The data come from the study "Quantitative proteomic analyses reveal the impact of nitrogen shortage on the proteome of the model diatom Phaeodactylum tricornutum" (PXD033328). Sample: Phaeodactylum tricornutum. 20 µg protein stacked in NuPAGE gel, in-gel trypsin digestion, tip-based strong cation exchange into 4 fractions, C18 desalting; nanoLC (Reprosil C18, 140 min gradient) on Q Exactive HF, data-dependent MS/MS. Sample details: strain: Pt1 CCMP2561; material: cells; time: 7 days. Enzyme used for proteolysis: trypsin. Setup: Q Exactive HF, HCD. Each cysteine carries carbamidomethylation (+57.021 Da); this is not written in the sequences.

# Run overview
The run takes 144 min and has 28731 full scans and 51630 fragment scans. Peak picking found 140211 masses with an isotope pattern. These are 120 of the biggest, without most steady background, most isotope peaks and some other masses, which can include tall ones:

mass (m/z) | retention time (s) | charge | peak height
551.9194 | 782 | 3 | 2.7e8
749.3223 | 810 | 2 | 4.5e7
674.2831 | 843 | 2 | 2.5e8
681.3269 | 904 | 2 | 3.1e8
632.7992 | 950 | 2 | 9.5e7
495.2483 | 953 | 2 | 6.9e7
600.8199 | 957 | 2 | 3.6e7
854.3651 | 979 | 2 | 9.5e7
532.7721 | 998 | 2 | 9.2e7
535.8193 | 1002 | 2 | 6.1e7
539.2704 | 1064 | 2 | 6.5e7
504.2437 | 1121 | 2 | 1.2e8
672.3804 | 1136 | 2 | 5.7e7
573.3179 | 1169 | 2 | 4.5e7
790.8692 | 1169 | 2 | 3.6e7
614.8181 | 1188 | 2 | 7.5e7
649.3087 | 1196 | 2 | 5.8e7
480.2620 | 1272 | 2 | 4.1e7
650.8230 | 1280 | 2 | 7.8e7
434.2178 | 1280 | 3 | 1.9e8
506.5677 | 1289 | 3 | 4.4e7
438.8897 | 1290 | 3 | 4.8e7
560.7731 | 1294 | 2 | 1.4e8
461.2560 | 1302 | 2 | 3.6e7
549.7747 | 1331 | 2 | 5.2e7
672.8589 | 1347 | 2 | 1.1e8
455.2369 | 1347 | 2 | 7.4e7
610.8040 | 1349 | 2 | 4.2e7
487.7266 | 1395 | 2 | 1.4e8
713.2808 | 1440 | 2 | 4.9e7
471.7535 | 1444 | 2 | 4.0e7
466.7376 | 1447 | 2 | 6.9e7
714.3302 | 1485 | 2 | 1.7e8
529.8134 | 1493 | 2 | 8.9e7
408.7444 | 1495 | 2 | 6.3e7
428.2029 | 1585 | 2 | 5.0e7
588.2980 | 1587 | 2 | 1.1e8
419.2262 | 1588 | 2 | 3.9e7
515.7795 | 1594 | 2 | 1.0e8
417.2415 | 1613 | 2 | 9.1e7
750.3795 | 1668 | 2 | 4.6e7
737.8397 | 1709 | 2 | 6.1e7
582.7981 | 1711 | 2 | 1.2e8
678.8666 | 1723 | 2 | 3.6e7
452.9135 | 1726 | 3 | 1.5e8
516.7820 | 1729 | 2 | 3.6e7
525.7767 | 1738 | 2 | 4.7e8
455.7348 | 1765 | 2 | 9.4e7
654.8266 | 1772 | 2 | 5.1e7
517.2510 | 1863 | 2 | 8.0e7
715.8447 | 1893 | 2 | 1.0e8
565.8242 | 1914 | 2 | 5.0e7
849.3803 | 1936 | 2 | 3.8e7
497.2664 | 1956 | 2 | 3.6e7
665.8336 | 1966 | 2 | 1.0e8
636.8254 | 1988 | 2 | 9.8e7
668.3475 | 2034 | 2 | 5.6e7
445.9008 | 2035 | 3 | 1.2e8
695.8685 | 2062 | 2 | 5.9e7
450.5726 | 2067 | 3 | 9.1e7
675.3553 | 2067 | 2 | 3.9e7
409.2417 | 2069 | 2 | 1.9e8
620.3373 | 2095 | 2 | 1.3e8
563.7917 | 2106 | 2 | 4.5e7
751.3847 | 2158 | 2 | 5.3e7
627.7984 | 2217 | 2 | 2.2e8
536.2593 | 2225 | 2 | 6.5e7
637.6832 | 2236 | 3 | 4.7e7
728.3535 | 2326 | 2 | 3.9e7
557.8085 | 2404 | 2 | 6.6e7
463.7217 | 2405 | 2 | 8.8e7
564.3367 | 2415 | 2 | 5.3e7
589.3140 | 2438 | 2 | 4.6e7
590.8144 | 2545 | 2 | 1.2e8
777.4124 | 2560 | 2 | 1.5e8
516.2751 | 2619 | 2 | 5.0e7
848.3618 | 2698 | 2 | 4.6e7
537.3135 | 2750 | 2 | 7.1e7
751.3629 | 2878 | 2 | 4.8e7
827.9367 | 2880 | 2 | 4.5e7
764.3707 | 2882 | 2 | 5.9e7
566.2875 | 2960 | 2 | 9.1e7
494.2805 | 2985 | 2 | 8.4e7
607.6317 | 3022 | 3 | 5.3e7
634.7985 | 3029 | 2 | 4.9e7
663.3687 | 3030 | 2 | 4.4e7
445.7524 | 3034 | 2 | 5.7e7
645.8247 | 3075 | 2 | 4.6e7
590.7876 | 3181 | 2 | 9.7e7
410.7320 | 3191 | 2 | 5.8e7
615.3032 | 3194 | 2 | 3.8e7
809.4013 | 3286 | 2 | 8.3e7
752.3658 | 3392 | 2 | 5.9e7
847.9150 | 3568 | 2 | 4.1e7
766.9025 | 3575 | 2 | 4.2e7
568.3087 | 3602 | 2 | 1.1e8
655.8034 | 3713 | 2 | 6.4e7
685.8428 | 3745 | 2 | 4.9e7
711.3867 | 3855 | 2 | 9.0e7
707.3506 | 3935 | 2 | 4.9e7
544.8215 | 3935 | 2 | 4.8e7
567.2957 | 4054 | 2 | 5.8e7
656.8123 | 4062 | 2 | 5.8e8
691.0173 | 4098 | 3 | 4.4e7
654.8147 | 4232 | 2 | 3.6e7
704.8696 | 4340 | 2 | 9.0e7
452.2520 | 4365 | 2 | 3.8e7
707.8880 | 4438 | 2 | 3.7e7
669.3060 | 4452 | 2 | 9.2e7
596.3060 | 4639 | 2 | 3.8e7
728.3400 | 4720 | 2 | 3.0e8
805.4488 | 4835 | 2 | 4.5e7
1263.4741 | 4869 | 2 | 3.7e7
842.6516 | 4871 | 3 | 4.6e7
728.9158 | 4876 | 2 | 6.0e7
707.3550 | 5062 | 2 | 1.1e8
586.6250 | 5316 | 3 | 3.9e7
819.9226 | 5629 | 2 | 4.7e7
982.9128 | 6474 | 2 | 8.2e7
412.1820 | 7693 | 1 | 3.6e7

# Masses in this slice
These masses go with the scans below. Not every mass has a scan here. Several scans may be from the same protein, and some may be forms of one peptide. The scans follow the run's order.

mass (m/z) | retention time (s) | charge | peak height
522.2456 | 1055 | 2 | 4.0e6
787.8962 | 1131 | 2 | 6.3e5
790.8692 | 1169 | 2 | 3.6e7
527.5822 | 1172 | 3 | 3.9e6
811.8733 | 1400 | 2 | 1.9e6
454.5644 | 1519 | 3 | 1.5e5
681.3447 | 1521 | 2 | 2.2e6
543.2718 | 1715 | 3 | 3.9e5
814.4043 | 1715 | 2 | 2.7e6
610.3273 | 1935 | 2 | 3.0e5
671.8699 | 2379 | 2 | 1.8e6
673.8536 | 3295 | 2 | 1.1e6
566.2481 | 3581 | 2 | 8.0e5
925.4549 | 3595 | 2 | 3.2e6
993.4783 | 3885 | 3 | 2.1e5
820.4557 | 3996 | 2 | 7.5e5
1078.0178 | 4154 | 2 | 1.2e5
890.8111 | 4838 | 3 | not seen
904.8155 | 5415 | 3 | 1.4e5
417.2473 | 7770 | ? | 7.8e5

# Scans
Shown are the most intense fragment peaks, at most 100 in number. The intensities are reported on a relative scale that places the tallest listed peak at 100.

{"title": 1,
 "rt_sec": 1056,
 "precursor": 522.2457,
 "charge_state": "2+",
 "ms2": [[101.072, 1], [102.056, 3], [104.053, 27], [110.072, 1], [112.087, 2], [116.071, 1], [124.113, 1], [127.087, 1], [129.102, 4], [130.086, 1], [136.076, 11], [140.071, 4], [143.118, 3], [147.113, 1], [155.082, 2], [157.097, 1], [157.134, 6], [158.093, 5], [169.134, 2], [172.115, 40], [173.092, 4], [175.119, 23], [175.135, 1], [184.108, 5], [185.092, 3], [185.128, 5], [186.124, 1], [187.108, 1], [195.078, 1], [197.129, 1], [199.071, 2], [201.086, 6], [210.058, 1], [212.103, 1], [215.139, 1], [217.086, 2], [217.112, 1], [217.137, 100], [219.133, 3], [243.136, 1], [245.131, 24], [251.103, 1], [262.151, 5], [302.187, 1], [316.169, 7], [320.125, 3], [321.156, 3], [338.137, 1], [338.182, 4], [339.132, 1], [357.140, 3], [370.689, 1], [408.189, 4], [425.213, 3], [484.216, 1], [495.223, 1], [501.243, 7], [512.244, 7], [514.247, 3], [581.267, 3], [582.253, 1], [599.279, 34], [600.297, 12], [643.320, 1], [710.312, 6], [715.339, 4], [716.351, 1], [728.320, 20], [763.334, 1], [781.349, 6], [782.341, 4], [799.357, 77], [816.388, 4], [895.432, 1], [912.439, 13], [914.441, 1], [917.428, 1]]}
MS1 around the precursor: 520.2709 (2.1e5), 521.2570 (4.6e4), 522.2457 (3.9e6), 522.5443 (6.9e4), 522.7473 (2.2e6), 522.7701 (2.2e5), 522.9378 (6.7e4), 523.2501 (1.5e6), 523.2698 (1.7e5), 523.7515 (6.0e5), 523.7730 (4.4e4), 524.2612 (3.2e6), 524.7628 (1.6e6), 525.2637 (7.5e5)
Ions assigned:
| m/z | ion |
|---|---|
| 175.119 | y1 |
| 262.151 | y2 |
| 425.213 | y3 |
| 512.244 | y4 |
| 599.279 | y5 |
| 728.320 | y6 |
| 799.357 | y7 |
| 912.439 | y8 |
| 245.131 | b2 |
| 316.169 | b3 |
| 782.341 | b7 |
| 158.093 | y1-NH3 |
| 408.189 | y3-NH3 |
| 495.223 | y4-NH3 |
| 581.267 | y5-H2O |
| 582.253 | y5-NH3 |
| 710.312 | y6-H2O |
| 781.349 | y7-H2O |
| 217.137 | a2 |
| 157.134 | internal LA-CO |
| 173.092 | internal AE-CO |
| 185.128 | internal LA |
| 201.086 | internal AE |
| 251.103 | internal SY |
| 320.125 | internal SSY-H2O |
| 338.137 | internal SSY |
| 102.056 | immonium E |
| 104.053 | immonium M |
| 112.087 | immonium R-NH3 |
| 136.076 | immonium Y |
Leading candidate: MLAESSYSR
Confidence: firm, 99%
Protein: Uncharacterized protein (PHATR_46710, B5Y3J4)

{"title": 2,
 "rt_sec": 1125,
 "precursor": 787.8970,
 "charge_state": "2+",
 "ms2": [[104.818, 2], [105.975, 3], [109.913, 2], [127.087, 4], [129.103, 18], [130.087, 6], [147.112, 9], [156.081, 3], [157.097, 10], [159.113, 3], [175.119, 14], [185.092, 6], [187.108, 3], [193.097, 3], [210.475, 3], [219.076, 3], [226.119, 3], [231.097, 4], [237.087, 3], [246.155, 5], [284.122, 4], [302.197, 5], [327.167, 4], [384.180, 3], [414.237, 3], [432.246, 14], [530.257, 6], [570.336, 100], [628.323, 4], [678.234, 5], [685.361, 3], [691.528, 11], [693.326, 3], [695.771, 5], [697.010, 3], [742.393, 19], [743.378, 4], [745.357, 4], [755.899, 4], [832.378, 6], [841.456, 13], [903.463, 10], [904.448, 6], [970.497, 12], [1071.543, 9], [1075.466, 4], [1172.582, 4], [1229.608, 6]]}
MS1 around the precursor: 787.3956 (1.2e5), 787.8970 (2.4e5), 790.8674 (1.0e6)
Ions assigned:
| m/z | ion |
|---|---|
| 175.119 | y1 |
| 246.155 | y2 |
| 570.336 | y5 |
| 685.361 | y6 |
| 742.393 | y7 |
| 841.456 | y8 |
| 970.497 | y9 |
| 1071.543 | y10 |
| 1172.582 | y11 |
| 1229.608 | y12 |
| 157.097 | b2 |
| 226.119 | b3-H2O |
| 327.167 | b4-H2O |
| 384.180 | b5-H2O |
| 129.103 | a2 |
| 231.097 | internal TE |
Leading candidate: VGSTGTTEVGDPQVAR selected as M+1
Confidence: firm, 99%
Protein: Uncharacterized protein (PHATRDRAFT_33675, B7FTJ5)

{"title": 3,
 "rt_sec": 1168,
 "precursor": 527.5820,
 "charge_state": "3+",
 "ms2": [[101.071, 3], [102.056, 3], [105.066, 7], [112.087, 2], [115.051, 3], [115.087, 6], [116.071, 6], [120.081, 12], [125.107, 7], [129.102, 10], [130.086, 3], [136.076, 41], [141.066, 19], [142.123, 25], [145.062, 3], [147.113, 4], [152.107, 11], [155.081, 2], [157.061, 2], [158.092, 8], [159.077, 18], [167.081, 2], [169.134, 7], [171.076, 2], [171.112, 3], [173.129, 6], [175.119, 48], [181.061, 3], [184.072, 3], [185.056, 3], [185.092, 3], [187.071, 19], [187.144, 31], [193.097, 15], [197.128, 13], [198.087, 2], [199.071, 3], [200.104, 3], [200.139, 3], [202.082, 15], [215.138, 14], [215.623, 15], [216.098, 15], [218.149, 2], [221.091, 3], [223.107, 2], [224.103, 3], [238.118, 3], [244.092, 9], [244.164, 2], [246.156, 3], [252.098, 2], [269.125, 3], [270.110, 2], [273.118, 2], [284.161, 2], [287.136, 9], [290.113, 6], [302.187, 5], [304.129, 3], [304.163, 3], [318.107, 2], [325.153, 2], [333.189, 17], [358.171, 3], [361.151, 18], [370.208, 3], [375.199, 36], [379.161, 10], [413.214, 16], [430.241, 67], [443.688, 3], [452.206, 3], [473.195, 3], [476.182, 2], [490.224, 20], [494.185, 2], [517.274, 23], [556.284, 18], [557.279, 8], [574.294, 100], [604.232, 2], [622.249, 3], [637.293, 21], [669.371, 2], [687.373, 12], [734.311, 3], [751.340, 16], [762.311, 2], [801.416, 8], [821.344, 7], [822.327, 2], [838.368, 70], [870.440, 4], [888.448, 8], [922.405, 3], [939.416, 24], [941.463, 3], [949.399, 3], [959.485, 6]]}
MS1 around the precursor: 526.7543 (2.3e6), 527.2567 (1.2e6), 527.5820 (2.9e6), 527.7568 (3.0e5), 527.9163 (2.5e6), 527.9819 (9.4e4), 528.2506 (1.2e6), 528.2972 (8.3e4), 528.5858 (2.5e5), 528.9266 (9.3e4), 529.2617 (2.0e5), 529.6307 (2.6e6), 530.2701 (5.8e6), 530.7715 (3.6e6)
Ions assigned:
| m/z | ion |
|---|---|
| 175.119 | y1 |
| 246.156 | y2 |
| 333.189 | y3 |
| 430.241 | y4 |
| 215.623 | y4(2+) |
| 517.274 | y5 |
| 574.294 | y6 |
| 687.373 | y7 |
| 801.416 | y8 |
| 888.448 | y9 |
| 959.485 | y10 |
| 187.071 | b2 |
| 244.092 | b3 |
| 494.185 | b5 |
| 622.249 | b6 |
| 158.092 | y1-NH3 |
| 413.214 | y4-NH3 |
| 556.284 | y6-H2O |
| 557.279 | y6-NH3 |
| 669.371 | y7-H2O |
| 870.440 | y9-H2O |
| 941.463 | y10-H2O |
| 476.182 | b5-H2O |
| 604.232 | b6-H2O |
| 762.311 | b8-H2O |
| 159.077 | a2 |
| 216.098 | a3 |
| 145.062 | internal GS |
| 167.081 | internal SP-H2O |
| 171.112 | internal LG |
| 184.072 | internal SN-H2O |
| 185.092 | internal SP |
| 193.097 | internal GY-CO |
| 200.104 | internal QA |
| 202.082 | internal SN |
| 221.091 | internal GY |
| 269.125 | internal SQA-H2O |
| 273.118 | internal ASN |
| 287.136 | internal SQA |
| 361.151 | internal YSQ-H2O |
| 379.161 | internal YSQ |
| 101.071 | immonium Q |
| 112.087 | immonium R-NH3 |
| 136.076 | immonium Y |
Leading candidate: ADGYSQASNLGSPSAR
Confidence: firm, 99%
Protein: Uncharacterized protein (PHATR_46710, B5Y3J4)
Another precursor seems to contribute: LTSNFDAER, 2+, precursor 526.75. Ions: b2 215.138, y2 304.163, y3 375.199, y4 490.224, y5 637.293, y6 751.340, y7 838.368, y8 939.416

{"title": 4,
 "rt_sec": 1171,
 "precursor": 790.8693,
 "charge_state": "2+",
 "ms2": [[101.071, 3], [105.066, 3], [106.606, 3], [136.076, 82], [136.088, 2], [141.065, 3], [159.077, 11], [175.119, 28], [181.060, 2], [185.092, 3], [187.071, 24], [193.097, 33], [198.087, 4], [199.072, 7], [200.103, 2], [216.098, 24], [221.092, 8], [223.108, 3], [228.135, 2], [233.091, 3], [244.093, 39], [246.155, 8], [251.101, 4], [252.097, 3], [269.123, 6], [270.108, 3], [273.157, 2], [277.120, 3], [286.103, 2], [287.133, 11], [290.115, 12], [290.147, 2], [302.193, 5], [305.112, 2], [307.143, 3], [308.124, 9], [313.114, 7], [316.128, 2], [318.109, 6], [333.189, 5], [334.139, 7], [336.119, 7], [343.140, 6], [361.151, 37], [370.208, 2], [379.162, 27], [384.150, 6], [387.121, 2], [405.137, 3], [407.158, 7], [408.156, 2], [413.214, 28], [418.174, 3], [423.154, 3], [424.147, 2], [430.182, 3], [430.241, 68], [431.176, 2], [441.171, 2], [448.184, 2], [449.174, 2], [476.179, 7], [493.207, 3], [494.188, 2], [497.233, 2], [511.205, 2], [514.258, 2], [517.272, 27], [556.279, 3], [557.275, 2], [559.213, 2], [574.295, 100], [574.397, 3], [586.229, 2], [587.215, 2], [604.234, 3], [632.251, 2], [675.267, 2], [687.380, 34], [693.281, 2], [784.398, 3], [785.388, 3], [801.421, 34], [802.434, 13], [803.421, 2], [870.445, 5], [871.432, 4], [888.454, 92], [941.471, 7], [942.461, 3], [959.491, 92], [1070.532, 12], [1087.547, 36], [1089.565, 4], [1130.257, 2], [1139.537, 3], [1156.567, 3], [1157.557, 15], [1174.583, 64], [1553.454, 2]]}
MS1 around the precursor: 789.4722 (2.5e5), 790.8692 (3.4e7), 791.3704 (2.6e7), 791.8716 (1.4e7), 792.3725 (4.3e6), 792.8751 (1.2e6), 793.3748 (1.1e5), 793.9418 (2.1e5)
The same neutral mass as scan 3, at another charge and at about the same time. Shared peaks include that scan's y3, y4, y5, y6, y7, y8, y9 and y10.
Ions assigned:
| m/z | ion |
|---|---|
| 175.119 | y1 |
| 246.155 | y2 |
| 333.189 | y3 |
| 430.241 | y4 |
| 517.272 | y5 |
| 574.295 | y6 |
| 687.380 | y7 |
| 801.421 | y8 |
| 888.454 | y9 |
| 959.491 | y10 |
| 1087.547 | y11 |
| 1174.583 | y12 |
| 187.071 | b2 |
| 244.093 | b3 |
| 407.158 | b4 |
| 494.188 | b5 |
| 693.281 | b7 |
| 413.214 | y4-NH3 |
| 556.279 | y6-H2O |
| 784.398 | y8-NH3 |
| 870.445 | y9-H2O |
| 871.432 | y9-NH3 |
| 941.471 | y10-H2O |
| 942.461 | y10-NH3 |
| 1070.532 | y11-NH3 |
| 1156.567 | y12-H2O |
| 1157.557 | y12-NH3 |
| 476.179 | b5-H2O |
| 604.234 | b6-H2O |
| 675.267 | b7-H2O |
| 159.077 | a2 |
| 216.098 | a3 |
| 379.162 | a4 |
| 185.092 | internal SP |
| 193.097 | internal GY-CO |
| 200.103 | internal QA |
| 221.092 | internal GY |
| 223.108 | internal YS-CO |
| 228.135 | internal NL |
| 233.091 | internal YS-H2O |
| 251.101 | internal YS |
| 269.123 | internal SQA-H2O |
| 287.133 | internal SQA |
| 290.115 | internal GYS-H2O |
| 308.124 | internal GYS |
| 336.119 | internal DGY |
| 423.154 | internal DGYS |
| 101.071 | immonium Q |
| 136.076 | immonium Y |
Leading candidate: ADGYSQASNLGSPSAR
Confidence: firm, 99%
Protein: Uncharacterized protein (PHATR_46710, B5Y3J4)

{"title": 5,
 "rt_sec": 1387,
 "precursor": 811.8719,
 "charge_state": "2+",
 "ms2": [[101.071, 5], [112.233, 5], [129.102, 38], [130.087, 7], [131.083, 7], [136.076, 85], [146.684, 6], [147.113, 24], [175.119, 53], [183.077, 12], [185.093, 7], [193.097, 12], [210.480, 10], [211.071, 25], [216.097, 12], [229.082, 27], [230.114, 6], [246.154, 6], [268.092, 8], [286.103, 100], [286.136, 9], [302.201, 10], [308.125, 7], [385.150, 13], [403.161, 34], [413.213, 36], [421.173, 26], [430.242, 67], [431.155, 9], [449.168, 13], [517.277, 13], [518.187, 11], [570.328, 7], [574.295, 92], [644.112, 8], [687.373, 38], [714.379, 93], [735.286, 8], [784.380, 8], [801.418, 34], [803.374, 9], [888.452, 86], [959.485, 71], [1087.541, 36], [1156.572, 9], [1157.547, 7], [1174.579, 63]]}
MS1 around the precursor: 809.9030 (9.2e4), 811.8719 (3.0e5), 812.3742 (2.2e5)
Relative to scan 3, this peptide measures about 42.01 Da heavier. Shared peaks include scan 3's y2, y4, y5, y6, y7, y8, y9 and y10. Moved by the same mass: that scan's b2 to 229.082, b3 to 286.103.
Ions assigned:
| m/z | ion |
|---|---|
| 175.119 | y1 |
| 246.154 | y2 |
| 430.242 | y4 |
| 517.277 | y5 |
| 574.295 | y6 |
| 687.373 | y7 |
| 801.418 | y8 |
| 888.452 | y9 |
| 959.485 | y10 |
| 1087.541 | y11 |
| 1174.579 | y12 |
| 229.082 | b2 |
| 286.103 | b3 |
| 449.168 | b4 |
| 735.286 | b7 |
| 413.213 | y4-NH3 |
| 784.380 | y8-NH3 |
| 1156.572 | y12-H2O |
| 1157.547 | y12-NH3 |
| 211.071 | b2-H2O |
| 268.092 | b3-H2O |
| 431.155 | b4-H2O |
| 518.187 | b5-H2O |
| 421.173 | a4 |
| 803.374 | p-NH3(2+) |
| 185.093 | internal SP |
| 216.097 | internal SQ |
| 308.125 | internal GYS |
| 101.071 | immonium Q |
| 136.076 | immonium Y |
Leading candidate: [Acetyl]-ADGYSQASNLGSPSAR
Confidence: fair, 80%
Protein: Uncharacterized protein (PHATR_46710, B5Y3J4), if the peptide is right

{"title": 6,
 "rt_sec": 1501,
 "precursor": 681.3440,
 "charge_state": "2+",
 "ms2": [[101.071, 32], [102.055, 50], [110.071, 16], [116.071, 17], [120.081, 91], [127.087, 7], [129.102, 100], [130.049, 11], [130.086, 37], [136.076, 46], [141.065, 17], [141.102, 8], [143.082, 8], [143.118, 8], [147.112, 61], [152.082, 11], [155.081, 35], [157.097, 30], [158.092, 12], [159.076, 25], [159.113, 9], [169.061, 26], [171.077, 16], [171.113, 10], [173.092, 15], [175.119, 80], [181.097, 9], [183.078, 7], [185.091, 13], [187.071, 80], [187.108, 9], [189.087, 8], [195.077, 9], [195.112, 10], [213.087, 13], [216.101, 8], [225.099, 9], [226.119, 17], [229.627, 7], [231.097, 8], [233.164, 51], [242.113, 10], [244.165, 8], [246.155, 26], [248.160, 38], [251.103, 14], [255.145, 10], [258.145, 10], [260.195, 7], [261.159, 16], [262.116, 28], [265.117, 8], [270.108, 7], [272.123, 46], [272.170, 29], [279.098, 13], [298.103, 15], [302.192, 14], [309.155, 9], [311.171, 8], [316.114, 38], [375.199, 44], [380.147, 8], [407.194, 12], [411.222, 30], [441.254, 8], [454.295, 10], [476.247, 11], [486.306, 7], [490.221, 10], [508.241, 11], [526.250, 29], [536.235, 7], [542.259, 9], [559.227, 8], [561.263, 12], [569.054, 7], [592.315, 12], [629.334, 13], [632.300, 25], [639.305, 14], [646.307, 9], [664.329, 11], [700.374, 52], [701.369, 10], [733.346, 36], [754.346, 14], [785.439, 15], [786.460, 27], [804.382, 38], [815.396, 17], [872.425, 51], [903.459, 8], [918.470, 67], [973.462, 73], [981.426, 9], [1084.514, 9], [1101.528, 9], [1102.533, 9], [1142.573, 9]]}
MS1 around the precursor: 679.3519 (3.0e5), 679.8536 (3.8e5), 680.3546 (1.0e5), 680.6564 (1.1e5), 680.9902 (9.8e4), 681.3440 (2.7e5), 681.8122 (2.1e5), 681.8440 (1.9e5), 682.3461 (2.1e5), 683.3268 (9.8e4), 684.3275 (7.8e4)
Ions assigned:
| m/z | ion |
|---|---|
| 175.119 | y1 |
| 272.170 | y2 |
| 629.334 | y6 |
| 700.374 | y7 |
| 815.396 | y8 |
| 872.425 | y9 |
| 973.462 | y10 |
| 1101.528 | y11 |
| 261.159 | b2 |
| 733.346 | b7 |
| 158.092 | y1-NH3 |
| 255.145 | y2-NH3 |
| 1084.514 | y11-NH3 |
| 542.259 | y11-H2O(2+) |
| 233.164 | a2 |
| 101.071 | immonium Q |
| 120.081 | immonium F |
| 1102.533 | y11+i |
Leading candidate: LFQTGN[Deamidated]ANTAAPR
Confidence: firm, 99%
Protein: Uncharacterized protein (PHATR_46710, B5Y3J4)

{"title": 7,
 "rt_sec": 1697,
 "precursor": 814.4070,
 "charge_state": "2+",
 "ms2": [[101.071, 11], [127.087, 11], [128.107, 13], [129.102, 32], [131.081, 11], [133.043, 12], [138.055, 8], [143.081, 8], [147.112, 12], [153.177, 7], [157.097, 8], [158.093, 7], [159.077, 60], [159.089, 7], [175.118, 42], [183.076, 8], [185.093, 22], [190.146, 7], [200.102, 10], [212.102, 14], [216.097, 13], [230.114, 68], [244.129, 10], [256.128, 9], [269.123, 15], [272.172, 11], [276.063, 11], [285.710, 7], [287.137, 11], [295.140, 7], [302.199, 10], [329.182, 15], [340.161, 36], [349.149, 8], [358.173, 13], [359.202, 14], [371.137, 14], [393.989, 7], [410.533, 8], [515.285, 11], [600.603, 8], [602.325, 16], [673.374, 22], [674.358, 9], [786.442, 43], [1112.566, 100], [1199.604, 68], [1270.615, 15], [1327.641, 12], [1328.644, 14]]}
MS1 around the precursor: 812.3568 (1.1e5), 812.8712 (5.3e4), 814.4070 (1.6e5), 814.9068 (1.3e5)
Ions assigned:
| m/z | ion |
|---|---|
| 175.118 | y1 |
| 272.172 | y2 |
| 359.202 | y3 |
| 515.285 | y5 |
| 602.325 | y6 |
| 673.374 | y7 |
| 786.442 | y8 |
| 1112.566 | y11 |
| 1199.604 | y12 |
| 1270.615 | y13 |
| 1327.641 | y14 |
| 159.077 | b2 |
| 230.114 | b3 |
| 358.173 | b5 |
| 158.093 | y1-NH3 |
| 212.102 | b3-H2O |
| 340.161 | b5-H2O |
| 131.081 | a2 |
| 129.102 | internal GV-CO |
| 143.081 | internal AA |
| 157.097 | internal GV |
| 185.093 | internal SP |
| 200.102 | internal AAG |
| 216.097 | internal GAS |
| 244.129 | internal SGV |
| 256.128 | internal ASP |
| 287.137 | internal AGAS |
| 329.182 | internal LASG |
| 1328.644 | y14+i |
Leading candidate: SAAAGASPNDLASGVSPR
Confidence: firm, 99%
Protein: Uncharacterized protein (PHATR_46710, B5Y3J4)

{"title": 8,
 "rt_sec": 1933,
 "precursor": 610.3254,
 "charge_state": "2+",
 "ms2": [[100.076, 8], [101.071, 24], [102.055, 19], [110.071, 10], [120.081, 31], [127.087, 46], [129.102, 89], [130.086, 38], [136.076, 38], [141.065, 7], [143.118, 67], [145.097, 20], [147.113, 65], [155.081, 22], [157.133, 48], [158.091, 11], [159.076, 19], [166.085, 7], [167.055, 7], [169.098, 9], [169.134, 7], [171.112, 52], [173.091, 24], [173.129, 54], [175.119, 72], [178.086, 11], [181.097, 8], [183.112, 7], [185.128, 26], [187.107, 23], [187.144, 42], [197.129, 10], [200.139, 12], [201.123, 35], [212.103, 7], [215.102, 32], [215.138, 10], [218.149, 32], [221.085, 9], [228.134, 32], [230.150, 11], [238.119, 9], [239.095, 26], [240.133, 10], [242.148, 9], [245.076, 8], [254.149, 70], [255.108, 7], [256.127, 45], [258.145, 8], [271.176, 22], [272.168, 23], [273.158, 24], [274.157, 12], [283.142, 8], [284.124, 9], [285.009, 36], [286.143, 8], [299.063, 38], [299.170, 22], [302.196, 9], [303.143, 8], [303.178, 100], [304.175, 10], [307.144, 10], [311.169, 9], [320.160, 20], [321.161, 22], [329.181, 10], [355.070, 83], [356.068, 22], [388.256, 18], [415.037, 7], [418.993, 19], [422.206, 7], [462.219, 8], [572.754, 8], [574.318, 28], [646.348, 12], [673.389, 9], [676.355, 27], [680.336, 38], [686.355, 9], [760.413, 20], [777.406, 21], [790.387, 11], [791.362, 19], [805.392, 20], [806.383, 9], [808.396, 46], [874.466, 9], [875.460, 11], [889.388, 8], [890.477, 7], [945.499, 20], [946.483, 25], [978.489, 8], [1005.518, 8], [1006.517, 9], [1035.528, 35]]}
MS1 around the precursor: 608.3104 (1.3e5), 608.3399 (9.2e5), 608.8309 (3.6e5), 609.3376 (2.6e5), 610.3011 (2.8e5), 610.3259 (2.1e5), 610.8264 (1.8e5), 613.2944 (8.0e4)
Ions assigned:
| m/z | ion |
|---|---|
| 175.119 | y1 |
| 303.178 | y2 |
| 680.336 | y5 |
| 808.396 | y6 |
| 978.489 | y8 |
| 1035.528 | y9 |
| 185.128 | b2 |
| 242.148 | b3 |
| 299.170 | b4 |
| 158.091 | y1-NH3 |
| 790.387 | y6-H2O |
| 791.362 | y6-NH3 |
| 686.355 | b7-NH3 |
| 157.133 | a2 |
| 271.176 | a4 |
| 228.134 | internal GGI |
| 101.071 | immonium Q |
| 136.076 | immonium Y |
Leading candidate: LAGGIQYVDQR
Confidence: firm, 99%
Protein: Uncharacterized protein (PHATRDRAFT_33675, B7FTJ5)

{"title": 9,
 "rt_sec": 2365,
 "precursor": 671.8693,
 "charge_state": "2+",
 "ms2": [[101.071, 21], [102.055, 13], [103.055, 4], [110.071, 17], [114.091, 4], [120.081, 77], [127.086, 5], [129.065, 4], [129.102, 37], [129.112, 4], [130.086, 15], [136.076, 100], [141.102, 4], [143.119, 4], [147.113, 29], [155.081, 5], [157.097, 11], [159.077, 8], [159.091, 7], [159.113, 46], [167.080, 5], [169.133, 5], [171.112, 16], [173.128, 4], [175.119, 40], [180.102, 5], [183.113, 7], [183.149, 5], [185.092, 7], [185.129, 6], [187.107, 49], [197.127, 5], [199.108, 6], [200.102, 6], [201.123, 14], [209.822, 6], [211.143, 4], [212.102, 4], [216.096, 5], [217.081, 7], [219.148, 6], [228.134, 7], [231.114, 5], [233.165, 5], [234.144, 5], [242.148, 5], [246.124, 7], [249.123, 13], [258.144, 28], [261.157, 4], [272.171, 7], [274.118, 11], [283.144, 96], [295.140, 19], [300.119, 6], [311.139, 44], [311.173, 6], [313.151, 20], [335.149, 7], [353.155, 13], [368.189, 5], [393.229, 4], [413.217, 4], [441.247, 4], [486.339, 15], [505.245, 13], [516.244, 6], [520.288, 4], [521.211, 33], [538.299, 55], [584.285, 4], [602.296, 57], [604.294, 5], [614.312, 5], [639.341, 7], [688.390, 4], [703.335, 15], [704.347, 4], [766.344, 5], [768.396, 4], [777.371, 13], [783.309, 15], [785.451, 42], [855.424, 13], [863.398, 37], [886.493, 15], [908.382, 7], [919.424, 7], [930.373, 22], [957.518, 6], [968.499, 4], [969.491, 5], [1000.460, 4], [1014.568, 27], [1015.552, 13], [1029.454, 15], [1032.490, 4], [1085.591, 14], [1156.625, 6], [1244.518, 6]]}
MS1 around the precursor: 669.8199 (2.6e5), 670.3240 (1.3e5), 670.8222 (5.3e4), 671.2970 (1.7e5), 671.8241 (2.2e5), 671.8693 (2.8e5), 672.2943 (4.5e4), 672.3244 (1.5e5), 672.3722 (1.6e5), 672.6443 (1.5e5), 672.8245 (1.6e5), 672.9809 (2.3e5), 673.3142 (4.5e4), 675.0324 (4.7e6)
Ions assigned:
| m/z | ion |
|---|---|
| 175.119 | y1 |
| 486.339 | y4 |
| 688.390 | y6 |
| 785.451 | y7 |
| 393.229 | y7(2+) |
| 886.493 | y8 |
| 957.518 | y9 |
| 1014.568 | y10 |
| 1085.591 | y11 |
| 1156.625 | y12 |
| 187.107 | b2 |
| 258.144 | b3 |
| 311.173 | b4-H2O |
| 368.189 | b5-H2O |
| 159.113 | a2 |
| 200.102 | internal AAG |
| 242.148 | internal VAA |
| 300.119 | internal PSD |
| 129.112 | immonium R |
Leading candidate: SVAAGATPSDLVVR
Confidence: firm, 99%
Protein: Uncharacterized protein (PHATR_46710, B5Y3J4)

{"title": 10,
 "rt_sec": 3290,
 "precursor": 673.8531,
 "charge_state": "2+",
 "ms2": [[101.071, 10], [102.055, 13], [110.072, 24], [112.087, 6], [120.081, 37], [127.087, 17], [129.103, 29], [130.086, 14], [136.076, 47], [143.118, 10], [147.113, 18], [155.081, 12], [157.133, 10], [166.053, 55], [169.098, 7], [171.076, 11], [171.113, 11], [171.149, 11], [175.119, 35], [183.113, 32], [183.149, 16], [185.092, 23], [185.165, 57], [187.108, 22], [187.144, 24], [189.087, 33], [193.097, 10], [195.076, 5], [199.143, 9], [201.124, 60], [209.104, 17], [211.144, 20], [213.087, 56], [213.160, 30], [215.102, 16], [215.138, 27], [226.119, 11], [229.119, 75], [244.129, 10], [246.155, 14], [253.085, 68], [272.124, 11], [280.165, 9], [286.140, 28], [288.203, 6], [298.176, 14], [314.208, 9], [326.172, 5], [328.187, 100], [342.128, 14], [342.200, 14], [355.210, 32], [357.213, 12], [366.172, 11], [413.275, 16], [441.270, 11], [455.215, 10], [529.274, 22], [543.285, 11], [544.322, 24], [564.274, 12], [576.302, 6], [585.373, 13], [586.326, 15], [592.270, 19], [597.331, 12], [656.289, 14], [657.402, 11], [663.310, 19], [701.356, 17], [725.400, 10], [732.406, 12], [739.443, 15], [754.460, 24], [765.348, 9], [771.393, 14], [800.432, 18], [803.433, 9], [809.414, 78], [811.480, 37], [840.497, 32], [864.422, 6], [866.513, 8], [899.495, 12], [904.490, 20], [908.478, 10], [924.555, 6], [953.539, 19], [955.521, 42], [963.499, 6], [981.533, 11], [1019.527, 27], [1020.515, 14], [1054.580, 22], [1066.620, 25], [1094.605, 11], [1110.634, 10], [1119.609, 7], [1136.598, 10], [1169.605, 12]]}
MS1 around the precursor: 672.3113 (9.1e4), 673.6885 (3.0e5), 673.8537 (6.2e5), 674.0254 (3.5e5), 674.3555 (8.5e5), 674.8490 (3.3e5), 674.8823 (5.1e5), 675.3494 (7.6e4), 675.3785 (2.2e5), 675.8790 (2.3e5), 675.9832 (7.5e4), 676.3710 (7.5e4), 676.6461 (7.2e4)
Ions assigned:
| m/z | ion |
|---|---|
| 166.053 | y1 |
| 253.085 | y2 |
| 366.172 | y3 |
| 576.302 | y5 |
| 732.406 | y6 |
| 803.433 | y7 |
| 904.490 | y8 |
| 1019.527 | y9 |
| 229.119 | b2 |
| 328.187 | b3 |
| 771.393 | b7 |
| 981.533 | b9 |
| 1094.605 | b10 |
| 102.055 | y1-CH4SO |
| 189.087 | y2-CH4SO |
| 739.443 | y7-CH4SO |
| 840.497 | y8-CH4SO |
| 955.521 | y9-CH4SO |
| 1054.580 | y10-CH4SO |
| 201.124 | a2 |
| 953.539 | a9 |
| 1066.620 | a10 |
| 314.208 | internal LLS |
| 112.087 | immonium R-NH3 |
Leading candidate: LDVDTARPLLSM[Oxidation]
Confidence: firm, 99%
Protein: Uncharacterized protein (PHATR_46710, B5Y3J4)

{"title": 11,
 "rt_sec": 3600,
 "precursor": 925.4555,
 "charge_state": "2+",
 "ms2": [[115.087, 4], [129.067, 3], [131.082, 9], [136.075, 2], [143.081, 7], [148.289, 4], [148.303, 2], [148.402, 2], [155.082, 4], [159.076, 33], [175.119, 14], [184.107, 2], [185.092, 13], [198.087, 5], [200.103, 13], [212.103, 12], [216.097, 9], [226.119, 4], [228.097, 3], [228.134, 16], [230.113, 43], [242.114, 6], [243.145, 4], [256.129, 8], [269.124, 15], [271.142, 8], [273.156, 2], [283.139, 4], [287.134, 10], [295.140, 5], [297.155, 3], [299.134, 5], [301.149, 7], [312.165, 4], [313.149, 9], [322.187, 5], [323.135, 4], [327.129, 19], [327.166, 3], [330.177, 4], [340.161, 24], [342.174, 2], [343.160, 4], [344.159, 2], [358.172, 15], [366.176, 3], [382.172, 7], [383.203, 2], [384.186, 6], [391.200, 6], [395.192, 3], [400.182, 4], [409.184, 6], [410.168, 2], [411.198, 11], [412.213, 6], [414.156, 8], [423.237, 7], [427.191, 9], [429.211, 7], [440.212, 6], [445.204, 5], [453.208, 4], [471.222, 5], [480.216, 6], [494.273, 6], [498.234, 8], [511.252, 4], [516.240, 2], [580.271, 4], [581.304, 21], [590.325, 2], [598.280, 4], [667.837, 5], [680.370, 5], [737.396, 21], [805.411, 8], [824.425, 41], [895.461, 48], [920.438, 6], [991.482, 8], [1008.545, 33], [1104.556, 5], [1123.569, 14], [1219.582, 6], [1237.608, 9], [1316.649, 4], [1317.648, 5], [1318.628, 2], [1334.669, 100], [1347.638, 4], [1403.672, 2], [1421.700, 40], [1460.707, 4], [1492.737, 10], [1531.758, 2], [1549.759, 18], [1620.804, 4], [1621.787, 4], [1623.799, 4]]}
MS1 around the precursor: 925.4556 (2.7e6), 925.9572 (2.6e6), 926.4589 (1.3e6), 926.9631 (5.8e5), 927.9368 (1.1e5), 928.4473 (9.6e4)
Ions assigned:
| m/z | ion |
|---|---|
| 175.119 | y1 |
| 322.187 | y2 |
| 423.237 | y3 |
| 494.273 | y4 |
| 581.304 | y5 |
| 680.370 | y6 |
| 737.396 | y7 |
| 824.425 | y8 |
| 895.461 | y9 |
| 1008.545 | y10 |
| 1123.569 | y11 |
| 1237.608 | y12 |
| 1334.669 | y13 |
| 667.837 | y13(2+) |
| 1421.700 | y14 |
| 1492.737 | y15 |
| 1549.759 | y16 |
| 1620.804 | y17 |
| 159.076 | b2 |
| 230.113 | b3 |
| 301.149 | b4 |
| 358.172 | b5 |
| 429.211 | b6 |
| 516.240 | b7 |
| 1316.649 | y13-H2O |
| 1317.648 | y13-NH3 |
| 1531.758 | y16-H2O |
| 212.103 | b3-H2O |
| 283.139 | b4-H2O |
| 340.161 | b5-H2O |
| 411.198 | b6-H2O |
| 498.234 | b7-H2O |
| 131.082 | a2 |
| 273.156 | a4 |
| 330.177 | a5 |
| 115.087 | internal AA-CO |
| 129.067 | internal AG |
| 143.081 | internal AA |
| 185.092 | internal SP |
| 198.087 | internal GAS-H2O |
| 200.103 | internal AAG |
| 216.097 | internal GAS |
| 256.129 | internal ASP |
| 271.142 | internal AAAG |
| 287.134 | internal AGAS |
| 299.134 | internal SPN |
| 313.149 | internal GASP |
| 327.129 | internal PND |
| 343.160 | internal NDL |
| 440.212 | internal PNDL |
| 511.252 | internal PNDLA |
| 598.280 | internal PNDLAS |
Leading candidate: SAAAGASPNDLASGVSATFR
Confidence: firm, 99%
Protein: Uncharacterized protein (PHATR_46710, B5Y3J4)

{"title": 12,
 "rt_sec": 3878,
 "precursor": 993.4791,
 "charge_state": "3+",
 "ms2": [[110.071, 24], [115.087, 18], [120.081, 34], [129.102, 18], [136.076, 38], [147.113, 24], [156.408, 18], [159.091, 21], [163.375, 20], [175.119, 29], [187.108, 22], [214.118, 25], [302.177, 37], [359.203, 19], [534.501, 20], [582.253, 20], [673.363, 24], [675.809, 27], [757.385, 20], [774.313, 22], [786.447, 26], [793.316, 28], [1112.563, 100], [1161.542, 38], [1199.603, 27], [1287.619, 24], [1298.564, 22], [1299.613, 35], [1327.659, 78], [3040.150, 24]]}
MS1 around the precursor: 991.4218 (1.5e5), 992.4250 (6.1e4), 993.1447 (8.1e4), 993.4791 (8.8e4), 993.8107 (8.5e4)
Ions assigned:
| m/z | ion |
|---|---|
| 175.119 | y1 |
| 359.203 | y3 |
| 673.363 | y7 |
| 786.447 | y8 |
| 1112.563 | y11 |
| 1199.603 | y12 |
| 1327.659 | y14 |
| 757.385 | b7 |
| 675.809 | b12(2+) |
| 187.108 | internal VS |
| 214.118 | internal AAA |
| 120.081 | immonium F |
Leading candidate: IDVDTGRPMFAM[Oxidation]SAAAGASPNDLASGVSPR selected as M+1
Confidence: tentative, 55%
Not ruled out: IDVDTGRPM[Oxidation]FAMSAAAGASPNDLASGVSPR selected as M+1 (speculative, 30%)
Protein: Uncharacterized protein (PHATR_46710, B5Y3J4)

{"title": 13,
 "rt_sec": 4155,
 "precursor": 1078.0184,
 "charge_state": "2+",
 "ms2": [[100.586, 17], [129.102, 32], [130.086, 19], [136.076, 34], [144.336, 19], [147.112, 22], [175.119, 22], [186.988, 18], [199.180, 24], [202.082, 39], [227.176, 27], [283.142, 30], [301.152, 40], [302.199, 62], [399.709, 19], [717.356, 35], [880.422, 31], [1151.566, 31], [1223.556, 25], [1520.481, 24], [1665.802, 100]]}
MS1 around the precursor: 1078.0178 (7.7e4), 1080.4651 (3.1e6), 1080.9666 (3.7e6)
Ions assigned: nothing assigned
Leading candidate: no confident match

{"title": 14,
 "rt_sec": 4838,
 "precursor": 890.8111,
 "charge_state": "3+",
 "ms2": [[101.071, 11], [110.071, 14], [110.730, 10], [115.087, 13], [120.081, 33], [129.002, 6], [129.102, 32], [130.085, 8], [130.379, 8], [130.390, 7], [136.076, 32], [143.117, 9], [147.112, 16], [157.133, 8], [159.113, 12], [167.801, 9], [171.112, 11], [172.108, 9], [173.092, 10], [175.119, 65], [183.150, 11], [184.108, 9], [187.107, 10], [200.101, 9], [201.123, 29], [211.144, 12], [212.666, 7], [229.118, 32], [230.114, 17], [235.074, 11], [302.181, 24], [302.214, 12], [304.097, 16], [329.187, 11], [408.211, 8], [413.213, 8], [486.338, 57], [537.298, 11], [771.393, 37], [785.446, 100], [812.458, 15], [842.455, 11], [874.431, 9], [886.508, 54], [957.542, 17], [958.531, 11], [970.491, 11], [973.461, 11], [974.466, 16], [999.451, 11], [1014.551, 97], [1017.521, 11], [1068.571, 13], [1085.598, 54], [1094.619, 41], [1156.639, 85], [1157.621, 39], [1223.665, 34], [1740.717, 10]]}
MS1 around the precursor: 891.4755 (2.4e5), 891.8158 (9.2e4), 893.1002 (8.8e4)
Compared with scan 10, this peptide measures about 1323.72 Da heavier. Shared peaks include that scan's b2, b7 and b10.
Ions assigned:
| m/z | ion |
|---|---|
| 175.119 | y1 |
| 486.338 | y4 |
| 785.446 | y7 |
| 886.508 | y8 |
| 957.542 | y9 |
| 1014.551 | y10 |
| 1085.598 | y11 |
| 1156.639 | y12 |
| 229.118 | b2 |
| 771.393 | b7 |
| 1094.619 | b10 |
| 1068.571 | y11-NH3 |
| 201.123 | a2 |
| 143.117 | internal VA-CO |
| 159.113 | internal SV-CO |
| 171.112 | internal VA |
| 173.092 | internal TA |
| 183.150 | internal PL-CO |
| 187.107 | internal SV |
| 200.101 | internal AAG |
| 211.144 | internal PL |
| 230.114 | internal GAT |
| 235.074 | internal SM[Oxidation] |
Leading candidate: LDVDTARPLLSM[Oxidation]SVAAGATPSDLVVR
Confidence: good, 90%
Protein: Uncharacterized protein (PHATR_46710, B5Y3J4)

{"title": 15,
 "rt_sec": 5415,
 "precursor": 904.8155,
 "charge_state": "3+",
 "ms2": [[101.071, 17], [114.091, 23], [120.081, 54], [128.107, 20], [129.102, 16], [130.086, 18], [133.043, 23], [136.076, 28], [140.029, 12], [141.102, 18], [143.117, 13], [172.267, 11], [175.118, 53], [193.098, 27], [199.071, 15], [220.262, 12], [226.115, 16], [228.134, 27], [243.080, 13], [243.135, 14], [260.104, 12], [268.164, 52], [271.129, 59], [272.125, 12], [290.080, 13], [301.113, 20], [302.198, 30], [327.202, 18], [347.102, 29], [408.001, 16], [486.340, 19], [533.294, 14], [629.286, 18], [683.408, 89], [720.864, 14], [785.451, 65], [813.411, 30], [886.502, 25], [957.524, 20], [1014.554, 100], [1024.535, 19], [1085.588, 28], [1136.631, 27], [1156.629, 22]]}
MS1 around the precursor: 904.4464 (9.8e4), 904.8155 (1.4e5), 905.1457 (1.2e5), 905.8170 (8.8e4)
Ions assigned:
| m/z | ion |
|---|---|
| 175.118 | y1 |
| 486.340 | y4 |
| 785.451 | y7 |
| 886.502 | y8 |
| 957.524 | y9 |
| 1014.554 | y10 |
| 1085.588 | y11 |
| 1156.629 | y12 |
| 271.129 | b2 |
| 813.411 | b7 |
| 1136.631 | b10 |
| 720.864 | b13-NH3(2+) |
| 128.107 | a1 |
| 243.135 | a2 |
Leading candidate: [Acetyl]-LDVDTARPLLSM[Oxidation]SVAAGATPSDLVVR
Confidence: tentative, 40%
Protein: Uncharacterized protein (PHATR_46710, B5Y3J4), if the peptide is right

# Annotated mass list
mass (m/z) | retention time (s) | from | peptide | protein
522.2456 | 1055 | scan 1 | MLAESSYSR | Uncharacterized protein (B5Y3J4)
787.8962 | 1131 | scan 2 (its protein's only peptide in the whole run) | VGSTGTTEVGDPQVAR selected as M+1 | Uncharacterized protein (B7FTJ5) (rests on one peptide)
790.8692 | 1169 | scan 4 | ADGYSQASNLGSPSAR | Uncharacterized protein (B5Y3J4)
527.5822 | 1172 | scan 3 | ADGYSQASNLGSPSAR | Uncharacterized protein (B5Y3J4)
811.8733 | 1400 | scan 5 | [Acetyl]-ADGYSQASNLGSPSAR (uncertain) | Uncharacterized protein (B5Y3J4), if the peptide is right
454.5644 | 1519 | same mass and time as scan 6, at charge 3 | LFQTGN[Deamidated]ANTAAPR | Uncharacterized protein (B5Y3J4)
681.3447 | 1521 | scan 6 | LFQTGN[Deamidated]ANTAAPR | Uncharacterized protein (B5Y3J4)
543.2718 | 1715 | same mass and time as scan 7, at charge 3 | SAAAGASPNDLASGVSPR | Uncharacterized protein (B5Y3J4)
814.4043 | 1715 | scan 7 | SAAAGASPNDLASGVSPR | Uncharacterized protein (B5Y3J4)
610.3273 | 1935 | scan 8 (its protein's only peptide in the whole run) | LAGGIQYVDQR | Uncharacterized protein (B7FTJ5) (rests on one peptide)
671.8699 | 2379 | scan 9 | SVAAGATPSDLVVR | Uncharacterized protein (B5Y3J4)
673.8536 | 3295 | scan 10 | LDVDTARPLLSM[Oxidation] | Uncharacterized protein (B5Y3J4)
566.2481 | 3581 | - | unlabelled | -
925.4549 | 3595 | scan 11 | SAAAGASPNDLASGVSATFR | Uncharacterized protein (B5Y3J4)
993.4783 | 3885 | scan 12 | IDVDTGRPMFAM[Oxidation]SAAAGASPNDLASGVSPR selected as M+1 (site uncertain) | Uncharacterized protein (B5Y3J4)
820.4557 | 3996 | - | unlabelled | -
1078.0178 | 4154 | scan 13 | unlabelled | -
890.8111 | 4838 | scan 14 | LDVDTARPLLSM[Oxidation]SVAAGATPSDLVVR | Uncharacterized protein (B5Y3J4)
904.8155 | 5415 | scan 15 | [Acetyl]-LDVDTARPLLSM[Oxidation]SVAAGATPSDLVVR (only a guess) | Uncharacterized protein (B5Y3J4), if the peptide is right
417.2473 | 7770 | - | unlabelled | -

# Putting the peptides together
- Scans 1, 3, 4, 6, 7, 9, 10, 11, 12 and 14: 9 peptides of Uncharacterized protein (PHATR_46710, B5Y3J4). These scans cover residues 431-456, 461-476, 483-491, 498-527, 552-564 and 587-606 of its 648 residues. Scans 5 and 15 may belong here too.
- Scans 2 and 8: 2 peptides of Uncharacterized protein (PHATRDRAFT_33675, B7FTJ5). These scans cover residues 120-135 and 199-209 of its 350 residues.